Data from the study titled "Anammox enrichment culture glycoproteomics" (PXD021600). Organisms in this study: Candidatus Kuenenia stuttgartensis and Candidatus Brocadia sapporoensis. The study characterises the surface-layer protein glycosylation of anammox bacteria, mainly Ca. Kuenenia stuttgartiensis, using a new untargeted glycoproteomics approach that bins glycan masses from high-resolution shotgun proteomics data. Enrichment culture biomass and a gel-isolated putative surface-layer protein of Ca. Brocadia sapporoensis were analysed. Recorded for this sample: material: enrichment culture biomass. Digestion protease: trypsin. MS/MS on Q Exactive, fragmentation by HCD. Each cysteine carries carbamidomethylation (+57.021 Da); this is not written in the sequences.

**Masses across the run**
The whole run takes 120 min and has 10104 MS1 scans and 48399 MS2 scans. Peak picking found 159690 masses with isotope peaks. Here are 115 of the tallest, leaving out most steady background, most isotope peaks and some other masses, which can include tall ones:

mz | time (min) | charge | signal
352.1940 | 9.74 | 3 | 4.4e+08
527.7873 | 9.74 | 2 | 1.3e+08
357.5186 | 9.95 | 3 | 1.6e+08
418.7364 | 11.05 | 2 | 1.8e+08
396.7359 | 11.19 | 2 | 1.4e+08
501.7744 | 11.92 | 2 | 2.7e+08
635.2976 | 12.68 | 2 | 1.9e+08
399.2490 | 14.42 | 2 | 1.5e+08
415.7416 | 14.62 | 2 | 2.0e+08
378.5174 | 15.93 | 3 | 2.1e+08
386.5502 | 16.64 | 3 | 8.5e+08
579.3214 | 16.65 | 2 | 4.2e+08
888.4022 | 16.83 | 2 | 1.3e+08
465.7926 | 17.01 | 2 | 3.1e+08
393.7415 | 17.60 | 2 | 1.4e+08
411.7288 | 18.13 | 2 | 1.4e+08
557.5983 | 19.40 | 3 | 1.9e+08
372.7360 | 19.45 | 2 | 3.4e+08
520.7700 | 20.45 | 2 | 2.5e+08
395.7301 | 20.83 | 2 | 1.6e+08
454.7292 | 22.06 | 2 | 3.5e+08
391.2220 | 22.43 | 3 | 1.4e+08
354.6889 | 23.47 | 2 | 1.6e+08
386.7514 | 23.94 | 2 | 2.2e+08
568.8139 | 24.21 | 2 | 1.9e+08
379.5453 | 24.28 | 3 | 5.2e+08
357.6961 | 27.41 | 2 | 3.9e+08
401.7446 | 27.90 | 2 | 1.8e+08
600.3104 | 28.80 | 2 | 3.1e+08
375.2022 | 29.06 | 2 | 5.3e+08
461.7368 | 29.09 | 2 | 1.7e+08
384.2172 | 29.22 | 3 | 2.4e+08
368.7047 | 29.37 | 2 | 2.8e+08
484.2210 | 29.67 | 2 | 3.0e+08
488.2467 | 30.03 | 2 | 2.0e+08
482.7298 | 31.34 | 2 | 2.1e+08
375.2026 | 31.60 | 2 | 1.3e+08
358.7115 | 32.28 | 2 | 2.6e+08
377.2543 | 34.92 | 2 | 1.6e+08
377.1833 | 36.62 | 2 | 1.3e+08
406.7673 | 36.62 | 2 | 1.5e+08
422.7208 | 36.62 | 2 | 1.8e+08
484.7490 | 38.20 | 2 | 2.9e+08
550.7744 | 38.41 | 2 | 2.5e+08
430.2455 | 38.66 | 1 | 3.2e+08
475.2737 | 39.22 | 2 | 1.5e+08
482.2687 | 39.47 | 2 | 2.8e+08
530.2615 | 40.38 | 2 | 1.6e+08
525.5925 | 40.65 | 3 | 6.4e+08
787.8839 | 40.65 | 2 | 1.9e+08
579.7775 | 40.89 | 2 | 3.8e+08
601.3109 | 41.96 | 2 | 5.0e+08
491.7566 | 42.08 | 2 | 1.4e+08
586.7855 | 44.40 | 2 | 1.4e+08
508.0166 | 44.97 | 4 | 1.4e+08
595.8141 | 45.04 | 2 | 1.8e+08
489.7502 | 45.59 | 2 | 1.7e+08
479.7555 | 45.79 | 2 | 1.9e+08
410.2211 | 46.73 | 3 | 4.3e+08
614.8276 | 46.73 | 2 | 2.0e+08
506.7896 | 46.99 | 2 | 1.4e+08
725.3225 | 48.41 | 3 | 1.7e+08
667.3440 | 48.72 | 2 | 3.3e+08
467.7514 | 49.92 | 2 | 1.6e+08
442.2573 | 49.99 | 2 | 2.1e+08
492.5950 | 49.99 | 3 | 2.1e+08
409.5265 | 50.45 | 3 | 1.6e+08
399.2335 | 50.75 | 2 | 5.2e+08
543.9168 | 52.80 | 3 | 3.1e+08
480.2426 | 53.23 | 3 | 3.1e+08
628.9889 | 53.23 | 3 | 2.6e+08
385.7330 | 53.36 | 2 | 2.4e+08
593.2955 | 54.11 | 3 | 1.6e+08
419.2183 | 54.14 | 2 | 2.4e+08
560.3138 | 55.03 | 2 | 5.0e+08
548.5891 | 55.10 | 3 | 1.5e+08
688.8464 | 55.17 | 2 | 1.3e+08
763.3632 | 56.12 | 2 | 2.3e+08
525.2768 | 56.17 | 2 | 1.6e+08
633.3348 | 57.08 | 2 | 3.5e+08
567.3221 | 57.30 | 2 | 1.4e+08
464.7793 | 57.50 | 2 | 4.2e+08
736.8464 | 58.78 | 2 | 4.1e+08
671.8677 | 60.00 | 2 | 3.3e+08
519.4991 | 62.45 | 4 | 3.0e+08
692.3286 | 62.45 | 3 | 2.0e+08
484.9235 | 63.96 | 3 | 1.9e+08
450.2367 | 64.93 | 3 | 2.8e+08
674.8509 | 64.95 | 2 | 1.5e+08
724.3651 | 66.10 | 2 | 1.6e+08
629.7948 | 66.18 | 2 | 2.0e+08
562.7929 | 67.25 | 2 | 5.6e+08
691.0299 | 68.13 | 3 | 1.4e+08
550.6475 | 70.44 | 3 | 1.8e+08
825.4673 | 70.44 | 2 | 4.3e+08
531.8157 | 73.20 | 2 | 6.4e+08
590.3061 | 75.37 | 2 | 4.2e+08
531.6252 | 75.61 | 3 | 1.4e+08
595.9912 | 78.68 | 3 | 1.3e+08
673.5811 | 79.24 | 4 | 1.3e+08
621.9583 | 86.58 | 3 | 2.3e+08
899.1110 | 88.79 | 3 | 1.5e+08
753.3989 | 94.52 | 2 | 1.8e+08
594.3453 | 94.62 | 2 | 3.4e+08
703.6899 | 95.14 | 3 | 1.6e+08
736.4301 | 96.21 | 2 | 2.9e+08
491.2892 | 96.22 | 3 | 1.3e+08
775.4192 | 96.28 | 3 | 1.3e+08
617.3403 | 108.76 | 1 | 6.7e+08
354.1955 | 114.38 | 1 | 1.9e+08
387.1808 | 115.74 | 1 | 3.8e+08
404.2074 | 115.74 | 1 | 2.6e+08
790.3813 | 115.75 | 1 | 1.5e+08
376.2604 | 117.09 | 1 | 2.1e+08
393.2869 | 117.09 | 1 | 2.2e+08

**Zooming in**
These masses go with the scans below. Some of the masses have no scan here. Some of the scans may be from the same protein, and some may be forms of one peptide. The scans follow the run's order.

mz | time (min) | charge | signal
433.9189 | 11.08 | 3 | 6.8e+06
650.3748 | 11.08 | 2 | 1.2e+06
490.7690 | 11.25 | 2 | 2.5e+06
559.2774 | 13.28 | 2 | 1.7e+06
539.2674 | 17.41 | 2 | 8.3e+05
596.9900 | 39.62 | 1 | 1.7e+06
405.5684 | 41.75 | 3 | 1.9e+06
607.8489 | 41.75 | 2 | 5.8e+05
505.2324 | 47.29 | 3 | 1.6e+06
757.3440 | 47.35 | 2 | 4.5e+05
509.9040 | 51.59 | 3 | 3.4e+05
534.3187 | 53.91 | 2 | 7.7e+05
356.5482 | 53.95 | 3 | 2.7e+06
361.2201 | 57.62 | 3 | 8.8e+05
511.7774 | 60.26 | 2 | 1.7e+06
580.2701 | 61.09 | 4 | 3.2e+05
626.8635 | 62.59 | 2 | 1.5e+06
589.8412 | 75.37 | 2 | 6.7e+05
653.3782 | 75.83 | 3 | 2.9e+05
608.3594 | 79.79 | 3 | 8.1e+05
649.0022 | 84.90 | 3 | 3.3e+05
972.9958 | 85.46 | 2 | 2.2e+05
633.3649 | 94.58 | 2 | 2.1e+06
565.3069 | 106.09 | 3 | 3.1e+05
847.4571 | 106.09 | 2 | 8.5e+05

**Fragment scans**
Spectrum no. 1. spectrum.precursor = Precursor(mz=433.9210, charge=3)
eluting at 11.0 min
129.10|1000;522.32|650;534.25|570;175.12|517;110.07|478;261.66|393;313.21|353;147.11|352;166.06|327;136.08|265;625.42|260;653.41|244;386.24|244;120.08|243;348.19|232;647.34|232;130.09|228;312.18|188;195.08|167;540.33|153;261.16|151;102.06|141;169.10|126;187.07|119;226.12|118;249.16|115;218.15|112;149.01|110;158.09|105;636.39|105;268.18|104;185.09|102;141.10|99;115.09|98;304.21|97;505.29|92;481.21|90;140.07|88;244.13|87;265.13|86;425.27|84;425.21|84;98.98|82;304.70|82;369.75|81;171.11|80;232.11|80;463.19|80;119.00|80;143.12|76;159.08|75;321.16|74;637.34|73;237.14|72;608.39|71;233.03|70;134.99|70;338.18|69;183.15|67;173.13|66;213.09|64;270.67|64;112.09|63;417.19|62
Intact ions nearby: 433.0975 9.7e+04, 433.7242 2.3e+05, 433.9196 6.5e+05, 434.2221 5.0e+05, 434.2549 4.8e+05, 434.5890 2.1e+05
Fragment ions:
m/z 102.06: imm(E)
m/z 112.09: imm(R-NH3)
m/z 129.10: y1-H2O
m/z 130.09: y1-NH3
m/z 147.11: y1
m/z 244.13: y2-NH3
m/z 261.16: y2
m/z 261.66: b5-H2O(2+)
m/z 268.18: b2-NH3
m/z 270.67: b5(2+)
m/z 348.19: y3
m/z 522.32: b5-H2O
m/z 534.25: y5
m/z 540.33: b5
m/z 625.42: a6
m/z 636.39: b6-NH3
m/z 647.34: y6
m/z 653.41: b6
Interpretation: KRPASILGESNK
Estimated confidence: confident, 99%
Protein: Similar to phosphoglucomutase (pgm, Q1PVK4, Kuenenia stuttgartiensis)

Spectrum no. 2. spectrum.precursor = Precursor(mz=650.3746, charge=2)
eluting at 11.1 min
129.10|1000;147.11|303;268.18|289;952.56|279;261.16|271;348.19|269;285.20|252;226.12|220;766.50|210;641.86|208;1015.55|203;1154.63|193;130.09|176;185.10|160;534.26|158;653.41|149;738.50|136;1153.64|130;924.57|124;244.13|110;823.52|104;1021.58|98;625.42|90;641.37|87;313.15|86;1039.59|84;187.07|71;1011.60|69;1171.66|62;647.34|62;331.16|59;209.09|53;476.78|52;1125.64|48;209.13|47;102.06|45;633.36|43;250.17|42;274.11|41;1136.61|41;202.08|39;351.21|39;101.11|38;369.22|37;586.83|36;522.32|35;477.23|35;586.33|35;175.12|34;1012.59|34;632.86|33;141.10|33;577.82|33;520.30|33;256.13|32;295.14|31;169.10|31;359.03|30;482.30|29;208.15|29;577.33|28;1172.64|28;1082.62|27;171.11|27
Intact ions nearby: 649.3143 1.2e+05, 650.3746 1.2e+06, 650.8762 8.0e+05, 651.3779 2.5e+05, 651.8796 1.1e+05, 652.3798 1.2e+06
The same neutral mass as scan 1, in a different charge state and at about the same time. Shared peaks include scan 1's b6, y1, y2, y3, y5 and y6.
Fragment ions:
m/z 101.11: a1
m/z 102.06: imm(E)
m/z 129.10: y1-H2O
m/z 130.09: y1-NH3
m/z 141.10: internal PA-CO
m/z 147.11: y1
m/z 169.10: internal PA
m/z 171.11: internal LG
m/z 187.07: internal GE
m/z 202.08: internal SN
m/z 244.13: y2-NH3
m/z 256.13: internal PAS
m/z 261.16: y2
m/z 268.18: b2-NH3
m/z 274.11: internal GES
m/z 285.20: b2
m/z 331.16: y3-NH3
m/z 348.19: y3
m/z 369.22: internal PASI
m/z 476.78: b9(2+)
m/z 477.23: y4
m/z 482.30: internal PASIL
m/z 520.30: b10(2+)
m/z 522.32: b5-H2O
m/z 534.26: y5
m/z 577.33: b11(2+)
m/z 577.82: y11-NH3(2+)
m/z 586.33: y11(2+)
m/z 586.83: y11(2+) 13C
m/z 625.42: a6
m/z 641.37: p-H2O(2+)
m/z 641.86: p-NH3(2+)
m/z 647.34: y6
m/z 653.41: b6
m/z 738.50: a7
m/z 766.50: b7
m/z 823.52: b8
m/z 924.57: a9
m/z 952.56: b9
m/z 1011.60: a10
m/z 1015.55: y10
m/z 1021.58: b10-H2O
m/z 1039.59: b10
m/z 1125.64: a11
m/z 1136.61: b11-NH3
m/z 1153.64: b11
m/z 1154.63: y11-NH3
Interpretation: KRPASILGESNK
Estimated confidence: confident, 99%
Protein: Similar to phosphoglucomutase (pgm, Q1PVK4, Kuenenia stuttgartiensis)

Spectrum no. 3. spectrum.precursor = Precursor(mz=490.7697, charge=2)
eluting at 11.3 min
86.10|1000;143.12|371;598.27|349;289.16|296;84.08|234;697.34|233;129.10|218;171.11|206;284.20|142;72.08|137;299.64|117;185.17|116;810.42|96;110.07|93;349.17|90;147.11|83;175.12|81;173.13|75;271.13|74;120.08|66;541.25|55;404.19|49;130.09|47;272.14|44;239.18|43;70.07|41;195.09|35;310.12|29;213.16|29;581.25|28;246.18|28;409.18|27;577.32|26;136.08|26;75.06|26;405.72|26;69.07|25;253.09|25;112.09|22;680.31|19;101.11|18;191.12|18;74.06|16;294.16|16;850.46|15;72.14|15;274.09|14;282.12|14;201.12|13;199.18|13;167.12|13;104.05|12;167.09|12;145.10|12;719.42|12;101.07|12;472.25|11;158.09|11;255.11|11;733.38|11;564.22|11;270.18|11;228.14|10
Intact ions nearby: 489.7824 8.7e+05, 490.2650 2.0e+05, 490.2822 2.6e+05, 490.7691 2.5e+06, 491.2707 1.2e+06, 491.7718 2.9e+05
Fragment ions:
m/z 72.08: imm(V)
m/z 86.10: imm(L/I)
m/z 110.07: imm(H)
m/z 112.09: imm(R-NH3)
m/z 143.12: a2
m/z 158.09: y1-NH3
m/z 167.09: internal GH-CO
m/z 171.11: b2
m/z 175.12: y1
m/z 185.17: internal IV-CO
m/z 195.09: internal GH
m/z 213.16: internal IV
m/z 253.09: internal HD
m/z 270.18: internal IVG
m/z 271.13: y4(2+)
m/z 272.14: y2-NH3
m/z 284.20: b3
m/z 289.16: y2
m/z 294.16: internal VGH
m/z 299.64: y5(2+)
m/z 310.12: internal GHD
m/z 349.17: y6(2+)
m/z 404.19: y3
m/z 405.72: y7(2+)
m/z 409.18: internal VGHD
m/z 541.25: y4
m/z 581.25: y5-NH3
m/z 598.27: y5
m/z 680.31: y6-NH3
m/z 697.34: y6
m/z 810.42: y7
Interpretation: GIIVGHDNR
Estimated confidence: confident, 99%
Protein: Similar to phosphoglucomutase (pgm, Q1PVK4, Kuenenia stuttgartiensis)

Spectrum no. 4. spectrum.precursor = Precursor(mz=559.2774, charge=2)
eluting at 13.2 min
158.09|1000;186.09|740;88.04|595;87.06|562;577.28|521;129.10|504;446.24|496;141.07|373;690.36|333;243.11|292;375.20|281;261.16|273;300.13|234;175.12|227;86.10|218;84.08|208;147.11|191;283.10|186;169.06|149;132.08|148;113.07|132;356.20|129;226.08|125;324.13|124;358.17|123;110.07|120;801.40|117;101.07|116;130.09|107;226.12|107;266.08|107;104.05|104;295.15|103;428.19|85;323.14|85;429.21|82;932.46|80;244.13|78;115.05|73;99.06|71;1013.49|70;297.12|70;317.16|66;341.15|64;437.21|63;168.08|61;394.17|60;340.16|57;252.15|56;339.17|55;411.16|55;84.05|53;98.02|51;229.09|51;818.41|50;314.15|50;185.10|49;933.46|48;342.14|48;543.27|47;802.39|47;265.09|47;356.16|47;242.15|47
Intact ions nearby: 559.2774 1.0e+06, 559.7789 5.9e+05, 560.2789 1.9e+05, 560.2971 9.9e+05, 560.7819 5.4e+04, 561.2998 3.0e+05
Fragment ions:
m/z 84.05: imm(Q-NH3)
m/z 84.08: imm(K-NH3)
m/z 86.10: imm(L/I)
m/z 87.06: a1
m/z 101.07: imm(Q)
m/z 104.05: imm(M)
m/z 129.10: y1-H2O
m/z 130.09: y1-NH3
m/z 147.11: y1
m/z 158.09: a2
m/z 168.08: b2-H2O
m/z 169.06: b2-NH3
m/z 186.09: b2
m/z 229.09: internal NN
m/z 242.15: internal QL
m/z 243.11: internal NQ
m/z 244.13: y2-NH3
m/z 261.16: y2
m/z 283.10: b3-NH3
m/z 300.13: b3
m/z 314.15: internal ANQ
m/z 358.17: y3-NH3
m/z 375.20: y3
m/z 411.16: b4-NH3
m/z 428.19: b4
m/z 429.21: y4-NH3
m/z 446.24: y4
m/z 577.28: y5
m/z 690.36: y6
m/z 801.40: y7-NH3
m/z 932.46: y8
Interpretation: NANQLMANNK
Estimated confidence: confident, 99%
Protein: Similar to phosphoglucomutase (pgm, Q1PVK4, Kuenenia stuttgartiensis)

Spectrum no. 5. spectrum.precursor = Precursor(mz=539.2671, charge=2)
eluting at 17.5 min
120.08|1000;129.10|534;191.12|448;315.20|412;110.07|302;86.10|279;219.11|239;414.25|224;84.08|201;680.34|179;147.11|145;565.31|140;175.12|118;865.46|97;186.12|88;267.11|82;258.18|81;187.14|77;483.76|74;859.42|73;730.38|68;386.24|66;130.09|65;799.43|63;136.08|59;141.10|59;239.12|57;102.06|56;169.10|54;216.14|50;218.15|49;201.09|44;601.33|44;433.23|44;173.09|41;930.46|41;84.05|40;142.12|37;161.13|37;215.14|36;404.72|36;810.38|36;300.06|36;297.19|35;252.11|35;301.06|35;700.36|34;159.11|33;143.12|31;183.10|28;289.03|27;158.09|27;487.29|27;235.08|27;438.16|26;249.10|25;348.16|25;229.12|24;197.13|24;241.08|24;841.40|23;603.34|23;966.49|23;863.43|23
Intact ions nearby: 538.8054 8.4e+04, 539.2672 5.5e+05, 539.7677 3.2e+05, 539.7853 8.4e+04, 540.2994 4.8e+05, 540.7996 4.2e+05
Fragment ions:
m/z 84.05: imm(E-H2O)
m/z 84.08: imm(K-NH3)
m/z 102.06: imm(E)
m/z 120.08: imm(F)
m/z 129.10: y1-H2O
m/z 130.09: y1-NH3
m/z 141.10: internal AP-CO
m/z 147.11: y1
m/z 169.10: internal AP
m/z 173.09: internal TA
m/z 191.12: a2
m/z 201.09: internal AE
m/z 218.15: y2
m/z 219.11: b2
m/z 297.19: y3-H2O
m/z 315.20: y3
m/z 348.16: b3
m/z 386.24: y4
m/z 487.29: y5
m/z 601.33: y6
m/z 730.38: y7
m/z 841.40: y8-H2O
m/z 859.42: y8
m/z 930.46: y9
Interpretation: FAEENTAPAK
Estimated confidence: confident, 99%
Protein: Similar to phosphoglucomutase (pgm, Q1PVK4, Kuenenia stuttgartiensis)

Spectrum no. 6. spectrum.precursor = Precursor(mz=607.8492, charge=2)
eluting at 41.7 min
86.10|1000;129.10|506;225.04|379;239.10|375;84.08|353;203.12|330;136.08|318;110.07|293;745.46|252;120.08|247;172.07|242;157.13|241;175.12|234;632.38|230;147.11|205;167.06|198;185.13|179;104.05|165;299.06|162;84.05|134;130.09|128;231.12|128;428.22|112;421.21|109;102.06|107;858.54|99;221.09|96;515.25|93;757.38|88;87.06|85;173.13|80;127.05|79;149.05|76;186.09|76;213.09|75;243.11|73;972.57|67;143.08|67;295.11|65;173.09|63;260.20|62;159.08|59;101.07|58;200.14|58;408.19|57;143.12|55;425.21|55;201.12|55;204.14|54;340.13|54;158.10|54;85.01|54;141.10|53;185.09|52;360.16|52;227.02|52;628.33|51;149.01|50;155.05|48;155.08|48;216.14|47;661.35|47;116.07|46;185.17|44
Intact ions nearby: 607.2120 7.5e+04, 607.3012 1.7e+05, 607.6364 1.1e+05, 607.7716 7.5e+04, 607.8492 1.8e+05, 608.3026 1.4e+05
Fragment ions:
m/z 84.05: imm(E-H2O)
m/z 84.08: imm(K-NH3)
m/z 86.10: imm(L/I)
m/z 87.06: imm(N)
m/z 102.06: imm(E)
m/z 155.05: b2-NH3
m/z 172.07: b2
m/z 175.12: y1
m/z 243.11: b3
m/z 340.13: b4-NH3
m/z 632.38: y5
m/z 745.46: y6
m/z 858.54: y7
Interpretation: GNANLLSEIKR
Estimated confidence: confident, 99%
Protein: Similar to phosphoglucomutase (pgm, Q1PVK4, Kuenenia stuttgartiensis)

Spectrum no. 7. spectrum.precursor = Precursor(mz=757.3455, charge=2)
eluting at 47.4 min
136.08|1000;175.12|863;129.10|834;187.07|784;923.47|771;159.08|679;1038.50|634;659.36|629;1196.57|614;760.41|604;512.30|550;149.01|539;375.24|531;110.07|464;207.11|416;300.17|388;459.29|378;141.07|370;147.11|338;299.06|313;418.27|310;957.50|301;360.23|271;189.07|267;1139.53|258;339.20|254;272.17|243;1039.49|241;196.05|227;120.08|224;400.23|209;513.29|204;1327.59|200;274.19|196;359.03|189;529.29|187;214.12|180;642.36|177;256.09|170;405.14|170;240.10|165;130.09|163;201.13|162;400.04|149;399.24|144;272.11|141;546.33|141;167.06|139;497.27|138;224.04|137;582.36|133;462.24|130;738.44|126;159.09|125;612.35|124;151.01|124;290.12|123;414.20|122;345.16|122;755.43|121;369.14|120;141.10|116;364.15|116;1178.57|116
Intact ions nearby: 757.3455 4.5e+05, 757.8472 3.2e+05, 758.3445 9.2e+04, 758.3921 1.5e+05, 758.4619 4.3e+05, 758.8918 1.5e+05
Fragment ions:
m/z 110.07: imm(H)
m/z 120.08: imm(F)
m/z 136.08: imm(Y)
m/z 159.08: a2
m/z 175.12: y1
m/z 187.07: b2
m/z 189.07: internal MG
m/z 201.13: internal TV
m/z 274.19: y2
m/z 290.12: a3
m/z 375.24: y3
m/z 405.14: internal MGTD
m/z 462.24: y7(2+)
m/z 512.30: y4
m/z 659.36: y5
m/z 760.41: y6
m/z 923.47: y7
m/z 1038.50: y8
m/z 1178.57: y10-H2O
m/z 1196.57: y10
Interpretation: GEMGTDYTFHTVR
Estimated confidence: confident, 99%
Protein: Similar to phosphoglucomutase (pgm, Q1PVK4, Kuenenia stuttgartiensis)

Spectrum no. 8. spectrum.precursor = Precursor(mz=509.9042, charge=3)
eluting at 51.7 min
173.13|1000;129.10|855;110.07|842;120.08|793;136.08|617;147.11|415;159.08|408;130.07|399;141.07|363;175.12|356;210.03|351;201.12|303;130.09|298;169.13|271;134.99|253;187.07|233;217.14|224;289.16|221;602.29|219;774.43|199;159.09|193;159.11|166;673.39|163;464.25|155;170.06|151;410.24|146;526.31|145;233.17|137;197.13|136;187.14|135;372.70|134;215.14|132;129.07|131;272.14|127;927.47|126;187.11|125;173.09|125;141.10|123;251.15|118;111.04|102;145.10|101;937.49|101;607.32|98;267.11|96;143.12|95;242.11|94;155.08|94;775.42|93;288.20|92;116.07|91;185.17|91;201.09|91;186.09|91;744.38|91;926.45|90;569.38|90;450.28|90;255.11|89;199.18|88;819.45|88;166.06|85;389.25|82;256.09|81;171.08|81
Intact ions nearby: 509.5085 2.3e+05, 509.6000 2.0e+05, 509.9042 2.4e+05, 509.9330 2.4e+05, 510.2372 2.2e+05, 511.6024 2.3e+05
Fragment ions: none made
Interpretation: unidentified

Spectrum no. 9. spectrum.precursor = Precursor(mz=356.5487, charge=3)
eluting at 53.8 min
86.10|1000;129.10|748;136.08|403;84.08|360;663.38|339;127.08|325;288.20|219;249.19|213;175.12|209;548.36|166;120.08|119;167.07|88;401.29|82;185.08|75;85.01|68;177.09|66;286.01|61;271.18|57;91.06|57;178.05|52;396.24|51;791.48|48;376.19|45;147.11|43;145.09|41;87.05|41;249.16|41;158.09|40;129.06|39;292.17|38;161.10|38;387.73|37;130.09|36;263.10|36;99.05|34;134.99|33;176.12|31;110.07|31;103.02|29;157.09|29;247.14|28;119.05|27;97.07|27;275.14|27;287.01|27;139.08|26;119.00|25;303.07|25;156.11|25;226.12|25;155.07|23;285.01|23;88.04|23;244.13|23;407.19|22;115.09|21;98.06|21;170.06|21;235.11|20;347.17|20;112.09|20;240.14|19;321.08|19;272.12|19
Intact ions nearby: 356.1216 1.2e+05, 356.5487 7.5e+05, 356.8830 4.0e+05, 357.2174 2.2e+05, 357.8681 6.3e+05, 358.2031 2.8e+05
Fragment ions:
m/z 84.08: imm(K-NH3)
m/z 86.10: imm(L/I)
m/z 88.04: imm(D)
m/z 112.09: imm(R-NH3)
m/z 120.08: imm(F)
m/z 136.08: imm(Y)
m/z 158.09: y1-NH3
m/z 175.12: y1
m/z 176.12: y1 13C
m/z 235.11: internal DF-CO
m/z 244.13: internal KD
m/z 249.16: a2
m/z 263.10: internal DF
m/z 271.18: y2-NH3
m/z 288.20: y2
m/z 292.17: internal YK
m/z 376.19: internal DFL
m/z 387.73: y6-NH3(2+)
m/z 396.24: y6(2+)
m/z 401.29: y3
m/z 407.19: internal YKD
m/z 548.36: y4
m/z 663.38: y5
m/z 791.48: y6
Interpretation: LYKDFLLR
Estimated confidence: confident, 99%
Protein: Similar to phosphoglucomutase (pgm, Q1PVK4, Kuenenia stuttgartiensis)

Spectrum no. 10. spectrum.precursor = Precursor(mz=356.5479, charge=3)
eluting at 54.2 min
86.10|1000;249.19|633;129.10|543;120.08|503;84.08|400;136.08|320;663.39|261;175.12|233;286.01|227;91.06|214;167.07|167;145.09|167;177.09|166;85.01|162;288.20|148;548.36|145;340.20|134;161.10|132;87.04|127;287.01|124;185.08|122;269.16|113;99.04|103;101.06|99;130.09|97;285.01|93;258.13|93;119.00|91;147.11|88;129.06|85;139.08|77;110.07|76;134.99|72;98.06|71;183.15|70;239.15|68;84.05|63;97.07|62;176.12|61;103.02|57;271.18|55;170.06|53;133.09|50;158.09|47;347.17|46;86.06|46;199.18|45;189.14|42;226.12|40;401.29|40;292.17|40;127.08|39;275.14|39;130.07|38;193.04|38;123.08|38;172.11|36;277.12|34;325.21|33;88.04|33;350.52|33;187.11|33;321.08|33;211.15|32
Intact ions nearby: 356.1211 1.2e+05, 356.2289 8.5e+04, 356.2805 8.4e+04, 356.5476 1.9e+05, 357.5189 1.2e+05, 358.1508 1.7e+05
Same precursor as scan 9 and at about the same time. Recurring here: scan 9's y1, y2, y3, y4 and y5.
Fragment ions:
m/z 84.08: imm(K-NH3)
m/z 86.10: imm(L/I)
m/z 88.04: imm(D)
m/z 120.08: imm(F)
m/z 136.08: imm(Y)
m/z 158.09: y1-NH3
m/z 175.12: y1
m/z 271.18: y2-NH3
m/z 288.20: y2
m/z 401.29: y3
m/z 548.36: y4
m/z 663.39: y5
Interpretation: LYKDFLLR
Estimated confidence: confident, 99%
Protein: Similar to phosphoglucomutase (pgm, Q1PVK4, Kuenenia stuttgartiensis)

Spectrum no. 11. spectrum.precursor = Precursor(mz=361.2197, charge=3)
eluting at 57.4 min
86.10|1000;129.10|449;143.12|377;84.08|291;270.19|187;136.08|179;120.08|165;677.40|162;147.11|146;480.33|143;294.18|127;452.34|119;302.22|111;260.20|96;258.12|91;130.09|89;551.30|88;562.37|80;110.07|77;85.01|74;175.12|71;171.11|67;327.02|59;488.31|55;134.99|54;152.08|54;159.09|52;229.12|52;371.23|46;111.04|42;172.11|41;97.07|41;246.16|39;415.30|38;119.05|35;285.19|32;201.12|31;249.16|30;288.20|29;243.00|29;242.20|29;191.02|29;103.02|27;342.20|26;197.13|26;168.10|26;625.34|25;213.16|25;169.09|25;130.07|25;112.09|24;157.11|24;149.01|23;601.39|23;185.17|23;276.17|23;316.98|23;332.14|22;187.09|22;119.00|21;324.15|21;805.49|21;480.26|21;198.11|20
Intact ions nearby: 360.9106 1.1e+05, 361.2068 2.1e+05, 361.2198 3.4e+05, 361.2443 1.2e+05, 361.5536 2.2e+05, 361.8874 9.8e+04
Compared with scan 9, this peptide measures about 14.01 Da heavier. Shifted by that mass: that scan's y2 to 302.22, y3 to 415.30, y4 to 562.37, y5 to 677.40, y6 to 805.49.
Fragment ions:
m/z 84.08: imm(K-NH3)
m/z 86.10: imm(L/I)
m/z 120.08: imm(F)
m/z 136.08: imm(Y)
m/z 172.11: y1-NH3
m/z 249.16: a2
m/z 285.19: y2-NH3
m/z 302.22: y2
m/z 415.30: y3
m/z 562.37: y4
m/z 677.40: y5
m/z 805.49: y6
Interpretation: LYKDFLLR[Methyl]
Estimated confidence: leaning, 65%
Protein: Similar to phosphoglucomutase (pgm, Q1PVK4, Kuenenia stuttgartiensis), if the peptide is right

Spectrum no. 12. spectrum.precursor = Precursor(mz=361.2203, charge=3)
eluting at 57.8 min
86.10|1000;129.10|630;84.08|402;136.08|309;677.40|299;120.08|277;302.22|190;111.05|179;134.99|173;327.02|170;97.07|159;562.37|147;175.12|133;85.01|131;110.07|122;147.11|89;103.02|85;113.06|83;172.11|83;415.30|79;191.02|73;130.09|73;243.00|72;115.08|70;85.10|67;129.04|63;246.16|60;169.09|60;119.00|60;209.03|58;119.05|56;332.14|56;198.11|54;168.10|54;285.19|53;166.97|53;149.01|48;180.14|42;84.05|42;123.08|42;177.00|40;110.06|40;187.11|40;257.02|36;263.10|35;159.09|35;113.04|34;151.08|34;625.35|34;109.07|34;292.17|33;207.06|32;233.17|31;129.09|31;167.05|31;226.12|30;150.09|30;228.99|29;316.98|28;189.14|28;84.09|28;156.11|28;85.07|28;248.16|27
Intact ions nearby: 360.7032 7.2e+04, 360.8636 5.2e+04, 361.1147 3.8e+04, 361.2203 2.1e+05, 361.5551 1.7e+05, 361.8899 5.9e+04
Against scan 9, this peptide measures about 14.01 Da heavier. Moved by the same mass: that scan's y1 to 189.14, y2 to 302.22, y3 to 415.30, y4 to 562.37, y5 to 677.40.
Fragment ions:
m/z 84.08: imm(K-NH3)
m/z 86.10: imm(L/I)
m/z 120.08: imm(F)
m/z 136.08: imm(Y)
m/z 172.11: y1-NH3
m/z 189.14: y1
m/z 285.19: y2-NH3
m/z 302.22: y2
m/z 415.30: y3
m/z 562.37: y4
m/z 677.40: y5
Interpretation: LYKDFLLR[Methyl]
Estimated confidence: fairly confident, 90%
Protein: Similar to phosphoglucomutase (pgm, Q1PVK4, Kuenenia stuttgartiensis)

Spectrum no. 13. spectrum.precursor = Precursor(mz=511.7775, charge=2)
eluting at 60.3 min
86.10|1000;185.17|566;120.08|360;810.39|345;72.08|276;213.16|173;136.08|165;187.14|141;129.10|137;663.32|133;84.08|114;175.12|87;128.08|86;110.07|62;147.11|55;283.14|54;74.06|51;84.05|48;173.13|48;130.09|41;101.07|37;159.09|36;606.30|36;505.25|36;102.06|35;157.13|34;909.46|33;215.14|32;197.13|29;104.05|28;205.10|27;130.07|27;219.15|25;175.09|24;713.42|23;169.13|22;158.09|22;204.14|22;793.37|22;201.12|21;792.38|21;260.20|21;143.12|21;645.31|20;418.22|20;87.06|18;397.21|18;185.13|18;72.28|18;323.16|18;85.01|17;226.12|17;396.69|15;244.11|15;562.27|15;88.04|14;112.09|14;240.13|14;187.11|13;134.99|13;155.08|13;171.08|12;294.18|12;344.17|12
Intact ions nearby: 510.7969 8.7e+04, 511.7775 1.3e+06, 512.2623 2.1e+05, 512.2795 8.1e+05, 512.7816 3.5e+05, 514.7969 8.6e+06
Fragment ions:
m/z 72.08: imm(V)
m/z 74.06: imm(T)
m/z 86.10: imm(L/I)
m/z 112.09: imm(R-NH3)
m/z 120.08: imm(F)
m/z 158.09: y1-NH3
m/z 159.09: imm(W)
m/z 175.12: y1
m/z 185.17: a2
m/z 205.10: internal FG
m/z 213.16: b2
m/z 244.11: internal GW
m/z 323.16: y6-H2O(2+)
m/z 344.17: y2-NH3
m/z 396.69: y7-H2O(2+)
m/z 418.22: y3
m/z 505.25: y4
m/z 606.30: y5
m/z 645.31: y6-H2O
m/z 663.32: y6
m/z 792.38: y7-H2O
m/z 793.37: y7-NH3
m/z 810.39: y7
m/z 909.46: y8
Interpretation: IVFGTSGWR
Estimated confidence: confident, 99%
Protein: Similar to phosphoglucomutase (pgm, Q1PVK4, Kuenenia stuttgartiensis)

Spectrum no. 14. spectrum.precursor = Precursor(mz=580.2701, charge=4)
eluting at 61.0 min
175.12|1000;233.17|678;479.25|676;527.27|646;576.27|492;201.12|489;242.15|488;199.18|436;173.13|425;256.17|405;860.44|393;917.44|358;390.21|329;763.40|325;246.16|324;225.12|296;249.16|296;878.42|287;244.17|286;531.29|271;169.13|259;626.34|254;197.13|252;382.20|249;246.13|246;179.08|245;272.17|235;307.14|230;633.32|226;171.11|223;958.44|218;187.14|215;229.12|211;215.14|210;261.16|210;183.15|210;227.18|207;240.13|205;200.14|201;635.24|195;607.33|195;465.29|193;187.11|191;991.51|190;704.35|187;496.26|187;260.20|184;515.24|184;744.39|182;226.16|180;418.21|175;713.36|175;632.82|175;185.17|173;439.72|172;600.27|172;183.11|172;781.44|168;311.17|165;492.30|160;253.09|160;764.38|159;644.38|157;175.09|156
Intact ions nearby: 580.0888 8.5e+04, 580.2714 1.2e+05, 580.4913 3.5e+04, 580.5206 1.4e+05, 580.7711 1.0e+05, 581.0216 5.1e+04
Fragment ions:
m/z 175.12: y1
m/z 233.17: a2
m/z 261.16: b2
m/z 382.20: y7(2+)
m/z 390.21: y4
m/z 439.72: y8(2+)
m/z 496.26: y9(2+)
m/z 527.27: y5
m/z 576.27: y10(2+)
m/z 626.34: y6
m/z 632.82: y11(2+)
m/z 633.32: y11(2+) 13C
m/z 763.40: y7
m/z 878.42: y8
m/z 991.51: y9
Interpretation: FIQNEDCFICIDHVHGASR
Estimated confidence: confident, 99%
Protein: Similar to phosphoglucomutase (pgm, Q1PVK4, Kuenenia stuttgartiensis)

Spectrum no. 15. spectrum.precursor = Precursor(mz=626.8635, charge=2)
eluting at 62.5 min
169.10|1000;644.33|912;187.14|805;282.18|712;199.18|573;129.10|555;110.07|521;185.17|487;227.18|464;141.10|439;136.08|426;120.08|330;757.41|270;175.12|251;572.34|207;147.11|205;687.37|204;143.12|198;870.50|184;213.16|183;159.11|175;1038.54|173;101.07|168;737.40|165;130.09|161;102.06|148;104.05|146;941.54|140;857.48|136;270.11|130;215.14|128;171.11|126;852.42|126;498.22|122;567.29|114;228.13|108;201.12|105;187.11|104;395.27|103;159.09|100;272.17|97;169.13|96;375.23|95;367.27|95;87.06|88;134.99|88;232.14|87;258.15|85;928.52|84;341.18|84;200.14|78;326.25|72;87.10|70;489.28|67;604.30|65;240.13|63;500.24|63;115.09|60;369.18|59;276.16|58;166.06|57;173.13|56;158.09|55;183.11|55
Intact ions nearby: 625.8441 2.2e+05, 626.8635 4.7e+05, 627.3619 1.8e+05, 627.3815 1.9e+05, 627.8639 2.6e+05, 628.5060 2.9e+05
Fragment ions:
m/z 102.06: imm(E)
m/z 129.10: y1-H2O
m/z 130.09: y1-NH3
m/z 147.11: y1
m/z 187.14: a2
m/z 215.14: b2
m/z 258.15: y2-H2O
m/z 270.11: internal PGD
m/z 276.16: y2
m/z 282.18: internal IPA
m/z 369.18: internal PGDV
m/z 375.23: y3
m/z 395.27: internal IPAI
m/z 498.22: internal PGDVE
m/z 644.33: y6
m/z 757.41: y7
m/z 870.50: y8
m/z 941.54: y9
Interpretation: TIPAILPGDVEK
Estimated confidence: confident, 99%
Protein: Similar to phosphoglucomutase (pgm, Q1PVK4, Kuenenia stuttgartiensis)

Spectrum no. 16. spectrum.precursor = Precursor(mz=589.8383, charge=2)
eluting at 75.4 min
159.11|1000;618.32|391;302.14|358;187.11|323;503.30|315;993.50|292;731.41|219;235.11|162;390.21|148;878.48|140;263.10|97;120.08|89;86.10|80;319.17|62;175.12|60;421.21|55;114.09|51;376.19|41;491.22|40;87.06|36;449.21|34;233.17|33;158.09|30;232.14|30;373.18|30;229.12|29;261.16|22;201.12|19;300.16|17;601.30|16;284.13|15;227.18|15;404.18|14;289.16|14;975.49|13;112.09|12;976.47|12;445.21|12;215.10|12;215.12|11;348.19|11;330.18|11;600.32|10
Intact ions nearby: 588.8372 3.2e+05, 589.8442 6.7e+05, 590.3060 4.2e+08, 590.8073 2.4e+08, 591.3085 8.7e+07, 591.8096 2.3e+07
Fragment ions: none made
Interpretation: no confident match
A peptide near this m/z would explain some peaks: SVDFIDIASGR, charge 2, m/z 590.31; its peaks: y1 175.12, b2 187.11, y2 232.14, b3 302.14, y3 319.17, y4 390.21, b4 449.21, y5 503.30, y6 618.32, y7 731.41, y8 878.48, y9 993.50

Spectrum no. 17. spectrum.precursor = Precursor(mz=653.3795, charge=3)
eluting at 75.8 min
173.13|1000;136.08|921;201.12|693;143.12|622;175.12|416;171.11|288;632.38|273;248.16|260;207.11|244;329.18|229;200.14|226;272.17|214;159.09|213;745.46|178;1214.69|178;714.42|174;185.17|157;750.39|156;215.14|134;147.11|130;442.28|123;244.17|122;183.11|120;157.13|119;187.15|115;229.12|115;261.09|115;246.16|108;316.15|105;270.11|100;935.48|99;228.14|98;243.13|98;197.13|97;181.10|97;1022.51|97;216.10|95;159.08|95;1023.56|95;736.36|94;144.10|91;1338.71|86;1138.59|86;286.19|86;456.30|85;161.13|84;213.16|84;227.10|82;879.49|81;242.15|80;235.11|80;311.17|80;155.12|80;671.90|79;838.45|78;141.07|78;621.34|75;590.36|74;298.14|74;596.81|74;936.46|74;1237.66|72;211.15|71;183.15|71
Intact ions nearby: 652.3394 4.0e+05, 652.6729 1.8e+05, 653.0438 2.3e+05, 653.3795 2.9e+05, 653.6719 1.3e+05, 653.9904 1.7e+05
Fragment ions:
m/z 173.13: a2
m/z 175.12: y1
m/z 183.11: b2-H2O
m/z 200.14: y3-NH3(2+)
m/z 201.12: b2
m/z 286.19: y2-NH3
m/z 298.14: internal LSD-H2O
m/z 316.15: internal LSD
m/z 632.38: y5
m/z 671.90: y12(2+)
m/z 745.46: y6
m/z 1214.69: y11
Interpretation: SILSDVKGNANLLSEIKR selected as M+1
Estimated confidence: fairly confident, 90%
Protein: Similar to phosphoglucomutase (pgm, Q1PVK4, Kuenenia stuttgartiensis)

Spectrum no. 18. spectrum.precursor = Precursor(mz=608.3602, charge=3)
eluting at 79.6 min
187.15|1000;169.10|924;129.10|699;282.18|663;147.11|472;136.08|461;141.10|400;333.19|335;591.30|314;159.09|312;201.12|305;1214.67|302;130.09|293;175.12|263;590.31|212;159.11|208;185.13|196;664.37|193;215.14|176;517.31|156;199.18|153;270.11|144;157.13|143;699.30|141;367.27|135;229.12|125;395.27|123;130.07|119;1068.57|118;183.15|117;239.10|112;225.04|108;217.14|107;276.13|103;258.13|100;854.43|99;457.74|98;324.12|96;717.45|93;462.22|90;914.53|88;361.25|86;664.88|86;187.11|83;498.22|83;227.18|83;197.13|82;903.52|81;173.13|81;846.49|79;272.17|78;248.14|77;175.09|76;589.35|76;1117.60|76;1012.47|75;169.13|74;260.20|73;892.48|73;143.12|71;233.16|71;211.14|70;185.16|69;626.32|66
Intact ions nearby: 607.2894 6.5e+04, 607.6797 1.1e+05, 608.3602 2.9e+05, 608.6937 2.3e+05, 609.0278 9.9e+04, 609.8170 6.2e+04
Against scan 15, this peptide measures about 570.35 Da heavier. The peaks in common include that scan's b2 and y1. Moved by the same mass: scan 15's y2 to 846.49 (y7 here), y6 to 1214.67 (y11 here).
Fragment ions:
m/z 129.10: y1-H2O
m/z 130.09: y1-NH3
m/z 147.11: y1
m/z 187.15: a2
m/z 197.13: b2-H2O
m/z 215.14: b2
m/z 260.20: y2
m/z 270.11: internal PGD
m/z 282.18: internal IPA
m/z 361.25: y3
m/z 395.27: internal IPAI
m/z 498.22: internal PGDVE
m/z 589.35: y5
m/z 626.32: internal PGDVEK
m/z 664.37: y12(2+)
m/z 717.45: y6
m/z 846.49: y7
m/z 1117.60: y10
m/z 1214.67: y11
Interpretation: TIPAILPGDVEKIDTIK
Estimated confidence: confident, 99%
Protein: Similar to phosphoglucomutase (pgm, Q1PVK4, Kuenenia stuttgartiensis)

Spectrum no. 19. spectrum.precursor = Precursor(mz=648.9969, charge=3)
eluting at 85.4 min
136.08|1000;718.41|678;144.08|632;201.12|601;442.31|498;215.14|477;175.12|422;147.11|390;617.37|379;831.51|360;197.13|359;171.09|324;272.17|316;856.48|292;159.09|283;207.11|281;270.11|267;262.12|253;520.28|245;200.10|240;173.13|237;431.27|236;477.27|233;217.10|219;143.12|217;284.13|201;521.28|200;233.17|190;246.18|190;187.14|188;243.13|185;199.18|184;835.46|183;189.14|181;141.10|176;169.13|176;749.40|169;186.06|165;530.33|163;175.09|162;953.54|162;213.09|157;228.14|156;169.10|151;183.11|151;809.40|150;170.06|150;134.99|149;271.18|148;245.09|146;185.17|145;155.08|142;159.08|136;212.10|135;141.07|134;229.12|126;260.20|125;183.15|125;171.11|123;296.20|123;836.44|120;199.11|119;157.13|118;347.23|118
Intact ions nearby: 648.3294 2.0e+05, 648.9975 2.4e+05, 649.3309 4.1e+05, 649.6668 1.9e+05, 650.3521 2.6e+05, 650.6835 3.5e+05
Fragment ions:
m/z 175.12: y1
m/z 245.09: b2-NH3
m/z 262.12: b2
m/z 431.27: y3
m/z 530.33: y4
m/z 617.37: y5
m/z 718.41: y6
Interpretation: FNPADGGPAGTEITSVIE[Methyl]R
Estimated confidence: doubtful, 35%
Protein: Similar to phosphoglucomutase (pgm, Q1PVK4, Kuenenia stuttgartiensis), if the peptide is right

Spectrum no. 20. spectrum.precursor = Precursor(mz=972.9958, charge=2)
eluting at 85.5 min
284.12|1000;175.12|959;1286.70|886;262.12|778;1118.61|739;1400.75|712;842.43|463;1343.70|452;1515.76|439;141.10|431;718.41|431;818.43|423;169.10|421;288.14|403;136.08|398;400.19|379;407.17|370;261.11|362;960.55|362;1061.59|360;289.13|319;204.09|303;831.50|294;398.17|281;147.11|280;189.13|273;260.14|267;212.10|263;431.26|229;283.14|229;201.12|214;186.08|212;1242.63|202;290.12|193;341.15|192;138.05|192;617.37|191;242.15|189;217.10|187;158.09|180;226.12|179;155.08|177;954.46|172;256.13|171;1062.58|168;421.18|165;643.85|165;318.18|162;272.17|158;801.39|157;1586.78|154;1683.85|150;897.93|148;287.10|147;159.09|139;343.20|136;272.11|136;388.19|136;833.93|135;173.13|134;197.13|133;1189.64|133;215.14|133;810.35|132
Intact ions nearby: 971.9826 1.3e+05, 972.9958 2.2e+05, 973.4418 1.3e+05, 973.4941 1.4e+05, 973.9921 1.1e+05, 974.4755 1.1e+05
Fragment ions:
m/z 141.10: internal PA-CO
m/z 155.08: internal GP
m/z 158.09: y1-NH3
m/z 169.10: internal PA
m/z 175.12: y1
m/z 197.13: internal IT-H2O
m/z 212.10: internal NP
m/z 215.14: internal IT
m/z 226.12: internal GPA
m/z 262.12: b2
m/z 283.14: internal NPA
m/z 284.12: internal PAD
m/z 318.18: y2
m/z 341.15: internal PADG
m/z 398.17: internal NPAD
m/z 431.26: y3
m/z 617.37: y5
m/z 643.85: y12(2+)
m/z 718.41: y6
m/z 810.35: b9-NH3
m/z 831.50: y7
m/z 833.93: y17-NH3(2+)
m/z 842.43: y17(2+)
m/z 960.55: y8
m/z 1061.59: y9
m/z 1118.61: y10
m/z 1189.64: y11
m/z 1286.70: y12
m/z 1343.70: y13
m/z 1400.75: y14
m/z 1515.76: y15
m/z 1683.85: y17
Interpretation: FNPADGGPAGTEITSVIE[Methyl]R
Estimated confidence: fairly confident, 85%
Not ruled out: FNPADGGPAGTEITSVIER[Methyl], doubtful, 5%
Too few site-determining ions to place the modification firmly.
Protein: Similar to phosphoglucomutase (pgm, Q1PVK4, Kuenenia stuttgartiensis)

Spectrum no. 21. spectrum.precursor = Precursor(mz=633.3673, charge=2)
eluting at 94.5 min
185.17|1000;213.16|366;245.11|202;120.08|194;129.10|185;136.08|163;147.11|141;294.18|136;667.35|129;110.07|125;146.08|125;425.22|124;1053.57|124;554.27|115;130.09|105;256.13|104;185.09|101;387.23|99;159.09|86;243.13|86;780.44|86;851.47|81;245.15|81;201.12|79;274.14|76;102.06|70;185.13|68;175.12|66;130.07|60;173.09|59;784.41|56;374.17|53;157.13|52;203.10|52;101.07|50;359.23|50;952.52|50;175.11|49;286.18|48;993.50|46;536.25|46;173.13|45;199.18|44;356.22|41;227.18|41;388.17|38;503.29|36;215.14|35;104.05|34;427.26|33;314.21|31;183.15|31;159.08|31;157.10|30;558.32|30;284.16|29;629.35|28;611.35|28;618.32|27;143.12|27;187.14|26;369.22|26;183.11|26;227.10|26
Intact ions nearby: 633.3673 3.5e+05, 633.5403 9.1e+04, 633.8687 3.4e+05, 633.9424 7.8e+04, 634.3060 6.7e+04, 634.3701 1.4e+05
Fragment ions:
m/z 102.06: imm(E)
m/z 104.05: imm(M)
m/z 120.08: imm(F)
m/z 129.10: y1-H2O
m/z 130.09: y1-NH3
m/z 147.11: y1
m/z 157.13: internal AI-CO
m/z 173.09: internal TA
m/z 173.13: internal VT-CO
m/z 175.11: internal TT-CO
m/z 183.11: internal VT-H2O
m/z 185.09: internal TT-H2O
m/z 185.13: internal AI
m/z 185.17: a2
m/z 199.18: internal II-CO
m/z 201.12: internal VT
m/z 203.10: internal TT
m/z 213.16: b2
m/z 215.14: internal IE-CO
m/z 227.18: internal II
m/z 243.13: internal IE
m/z 256.13: internal TTA-H2O
m/z 274.14: internal TTA
m/z 286.18: internal TAI
m/z 294.18: y2
m/z 314.21: b3
m/z 374.17: internal IEM
m/z 387.23: internal TTAI
m/z 425.22: y3
m/z 427.26: internal AIIE
m/z 536.25: y4-H2O
m/z 554.27: y4
m/z 667.35: y5
m/z 780.44: y6
m/z 851.47: y7
m/z 952.52: y8
m/z 1053.57: y9
Interpretation: IVTTAIIEMFK
Estimated confidence: fairly confident, 90%
Not ruled out: IVTTALIEMFK, doubtful, 10%
The sequence fits with Ile and with Leu.
Protein: Similar to phosphoglucomutase (pgm, Q1PVK4, Kuenenia stuttgartiensis)

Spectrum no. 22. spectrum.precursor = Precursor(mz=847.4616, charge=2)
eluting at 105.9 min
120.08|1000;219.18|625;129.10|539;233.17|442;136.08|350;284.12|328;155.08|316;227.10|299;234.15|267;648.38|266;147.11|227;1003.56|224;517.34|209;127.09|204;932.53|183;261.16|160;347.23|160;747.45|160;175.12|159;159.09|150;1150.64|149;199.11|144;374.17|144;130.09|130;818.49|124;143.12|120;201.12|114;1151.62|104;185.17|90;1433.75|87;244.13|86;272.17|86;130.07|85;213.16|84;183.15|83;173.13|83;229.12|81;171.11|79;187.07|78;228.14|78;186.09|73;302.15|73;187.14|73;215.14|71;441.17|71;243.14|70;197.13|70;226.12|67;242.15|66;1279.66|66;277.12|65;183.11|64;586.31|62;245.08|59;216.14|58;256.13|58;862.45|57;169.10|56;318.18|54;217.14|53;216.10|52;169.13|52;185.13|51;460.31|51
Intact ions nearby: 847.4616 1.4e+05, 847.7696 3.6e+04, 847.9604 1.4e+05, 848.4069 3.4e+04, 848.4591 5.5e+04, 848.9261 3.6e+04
Fragment ions:
m/z 120.08: imm(F)
m/z 127.09: internal GP-CO
m/z 129.10: y1-H2O
m/z 130.09: y1-NH3
m/z 143.12: internal LG-CO
m/z 147.11: y1
m/z 155.08: internal GP
m/z 171.11: internal LG
m/z 173.13: internal LS-CO
m/z 183.11: internal LS-H2O
m/z 186.09: internal AN
m/z 199.11: internal PE-CO
m/z 201.12: internal LS
m/z 216.14: y2-H2O
m/z 227.10: internal PE
m/z 233.17: a2
m/z 234.15: y2
m/z 261.16: b2
m/z 277.12: internal EF
m/z 284.12: internal GPE
m/z 302.15: internal AVM
m/z 318.18: b3
m/z 347.23: y3
m/z 374.17: internal PEF
m/z 460.31: y4
m/z 517.34: y5
m/z 648.38: y6
m/z 747.45: y7
m/z 818.49: y8
m/z 932.53: y9
m/z 1003.56: y10
m/z 1150.64: y11
m/z 1279.66: y12
m/z 1433.75: y14
Interpretation: FLGPEFANAVMGLLSK
Estimated confidence: fairly confident, 90%
Protein: Similar to phosphoglucomutase (pgm, Q1PVK4, Kuenenia stuttgartiensis)

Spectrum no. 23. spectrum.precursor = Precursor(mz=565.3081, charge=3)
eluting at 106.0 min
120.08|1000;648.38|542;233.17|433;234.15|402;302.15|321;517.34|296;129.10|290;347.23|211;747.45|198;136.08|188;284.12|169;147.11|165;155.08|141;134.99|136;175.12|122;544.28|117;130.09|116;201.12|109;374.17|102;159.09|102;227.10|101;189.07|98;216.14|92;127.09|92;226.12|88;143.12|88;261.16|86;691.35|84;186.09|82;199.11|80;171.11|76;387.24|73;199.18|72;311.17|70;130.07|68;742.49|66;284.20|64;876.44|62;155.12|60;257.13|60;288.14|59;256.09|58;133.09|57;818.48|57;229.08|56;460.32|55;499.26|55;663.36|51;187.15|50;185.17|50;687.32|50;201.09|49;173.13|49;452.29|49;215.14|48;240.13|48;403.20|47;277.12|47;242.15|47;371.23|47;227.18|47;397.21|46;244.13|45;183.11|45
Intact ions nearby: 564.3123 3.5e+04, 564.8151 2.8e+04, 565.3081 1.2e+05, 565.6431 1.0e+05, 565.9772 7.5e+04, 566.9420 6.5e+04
The same neutral mass as scan 22, in a different charge state and at about the same time. The peaks in common include scan 22's y1, y2, y3, y4, y5, y6, y7 and y8.
Fragment ions:
m/z 120.08: imm(F)
m/z 127.09: internal GP-CO
m/z 129.10: y1-H2O
m/z 130.09: y1-NH3
m/z 143.12: internal LG-CO
m/z 147.11: y1
m/z 155.08: internal GP
m/z 171.11: internal LG
m/z 173.13: internal LS-CO
m/z 183.11: internal LS-H2O
m/z 186.09: internal AN
m/z 189.07: internal MG
m/z 199.11: internal PE-CO
m/z 199.18: internal LL-CO
m/z 201.12: internal LS
m/z 216.14: y2-H2O
m/z 227.10: internal PE
m/z 227.18: internal LL
m/z 233.17: a2
m/z 234.15: y2
m/z 257.13: internal ANA
m/z 261.16: b2
m/z 277.12: internal EF
m/z 284.12: internal GPE
m/z 284.20: internal GLL
m/z 288.14: internal VMG
m/z 302.15: internal AVM
m/z 347.23: y3
m/z 371.23: internal GLLS
m/z 374.17: internal PEF
m/z 397.21: internal LGPE
m/z 460.32: y4
m/z 517.34: y5
m/z 544.28: b5
m/z 648.38: y6
m/z 663.36: a6
m/z 691.35: b6
m/z 747.45: y7
m/z 818.48: y8
m/z 876.44: b8
Interpretation: FLGPEFANAVMGLLSK
Estimated confidence: confident, 99%
Protein: Similar to phosphoglucomutase (pgm, Q1PVK4, Kuenenia stuttgartiensis)

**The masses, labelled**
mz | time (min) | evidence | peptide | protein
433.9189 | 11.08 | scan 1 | KRPASILGESNK | pgm
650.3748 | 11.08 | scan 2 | KRPASILGESNK | pgm
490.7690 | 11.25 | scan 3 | GIIVGHDNR | pgm
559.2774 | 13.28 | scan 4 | NANQLMANNK | pgm
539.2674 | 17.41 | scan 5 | FAEENTAPAK | pgm
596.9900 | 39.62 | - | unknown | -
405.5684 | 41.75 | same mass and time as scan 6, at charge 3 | GNANLLSEIKR | pgm
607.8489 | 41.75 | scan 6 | GNANLLSEIKR | pgm
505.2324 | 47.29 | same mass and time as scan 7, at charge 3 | GEMGTDYTFHTVR | pgm
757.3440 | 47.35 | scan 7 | GEMGTDYTFHTVR | pgm
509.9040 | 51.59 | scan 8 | unknown | -
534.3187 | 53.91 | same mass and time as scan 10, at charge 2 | LYKDFLLR | pgm
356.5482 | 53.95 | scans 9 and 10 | LYKDFLLR | pgm
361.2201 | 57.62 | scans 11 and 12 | LYKDFLLR[Methyl] | pgm
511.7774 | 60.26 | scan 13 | IVFGTSGWR | pgm
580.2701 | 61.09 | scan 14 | FIQNEDCFICIDHVHGASR | pgm
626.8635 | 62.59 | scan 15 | TIPAILPGDVEK | pgm
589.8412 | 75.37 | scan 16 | unknown | -
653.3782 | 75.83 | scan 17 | SILSDVKGNANLLSEIKR selected as M+1 | pgm
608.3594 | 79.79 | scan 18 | TIPAILPGDVEKIDTIK | pgm
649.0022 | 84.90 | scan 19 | FNPADGGPAGTEITSVIE[Methyl]R (only a guess) | pgm, if the peptide is right
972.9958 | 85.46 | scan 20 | FNPADGGPAGTEITSVIE[Methyl]R (site uncertain) | pgm
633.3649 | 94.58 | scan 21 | IVTTAIIEMFK | pgm
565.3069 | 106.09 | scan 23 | FLGPEFANAVMGLLSK | pgm
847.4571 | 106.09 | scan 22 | FLGPEFANAVMGLLSK | pgm

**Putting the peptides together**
- Scans 1, 2, 3, 4, 5, 6, 7, 9, 10, 12, 13, 14, 15, 17, 18, 20, 21, 22 and 23: 15 peptides of Similar to phosphoglucomutase (pgm, Q1PVK4, Kuenenia stuttgartiensis). These scans cover residues 14-74, 96-120, 165-218 and 230-260 of its 541 residues. Scans 11 and 19 may belong here too.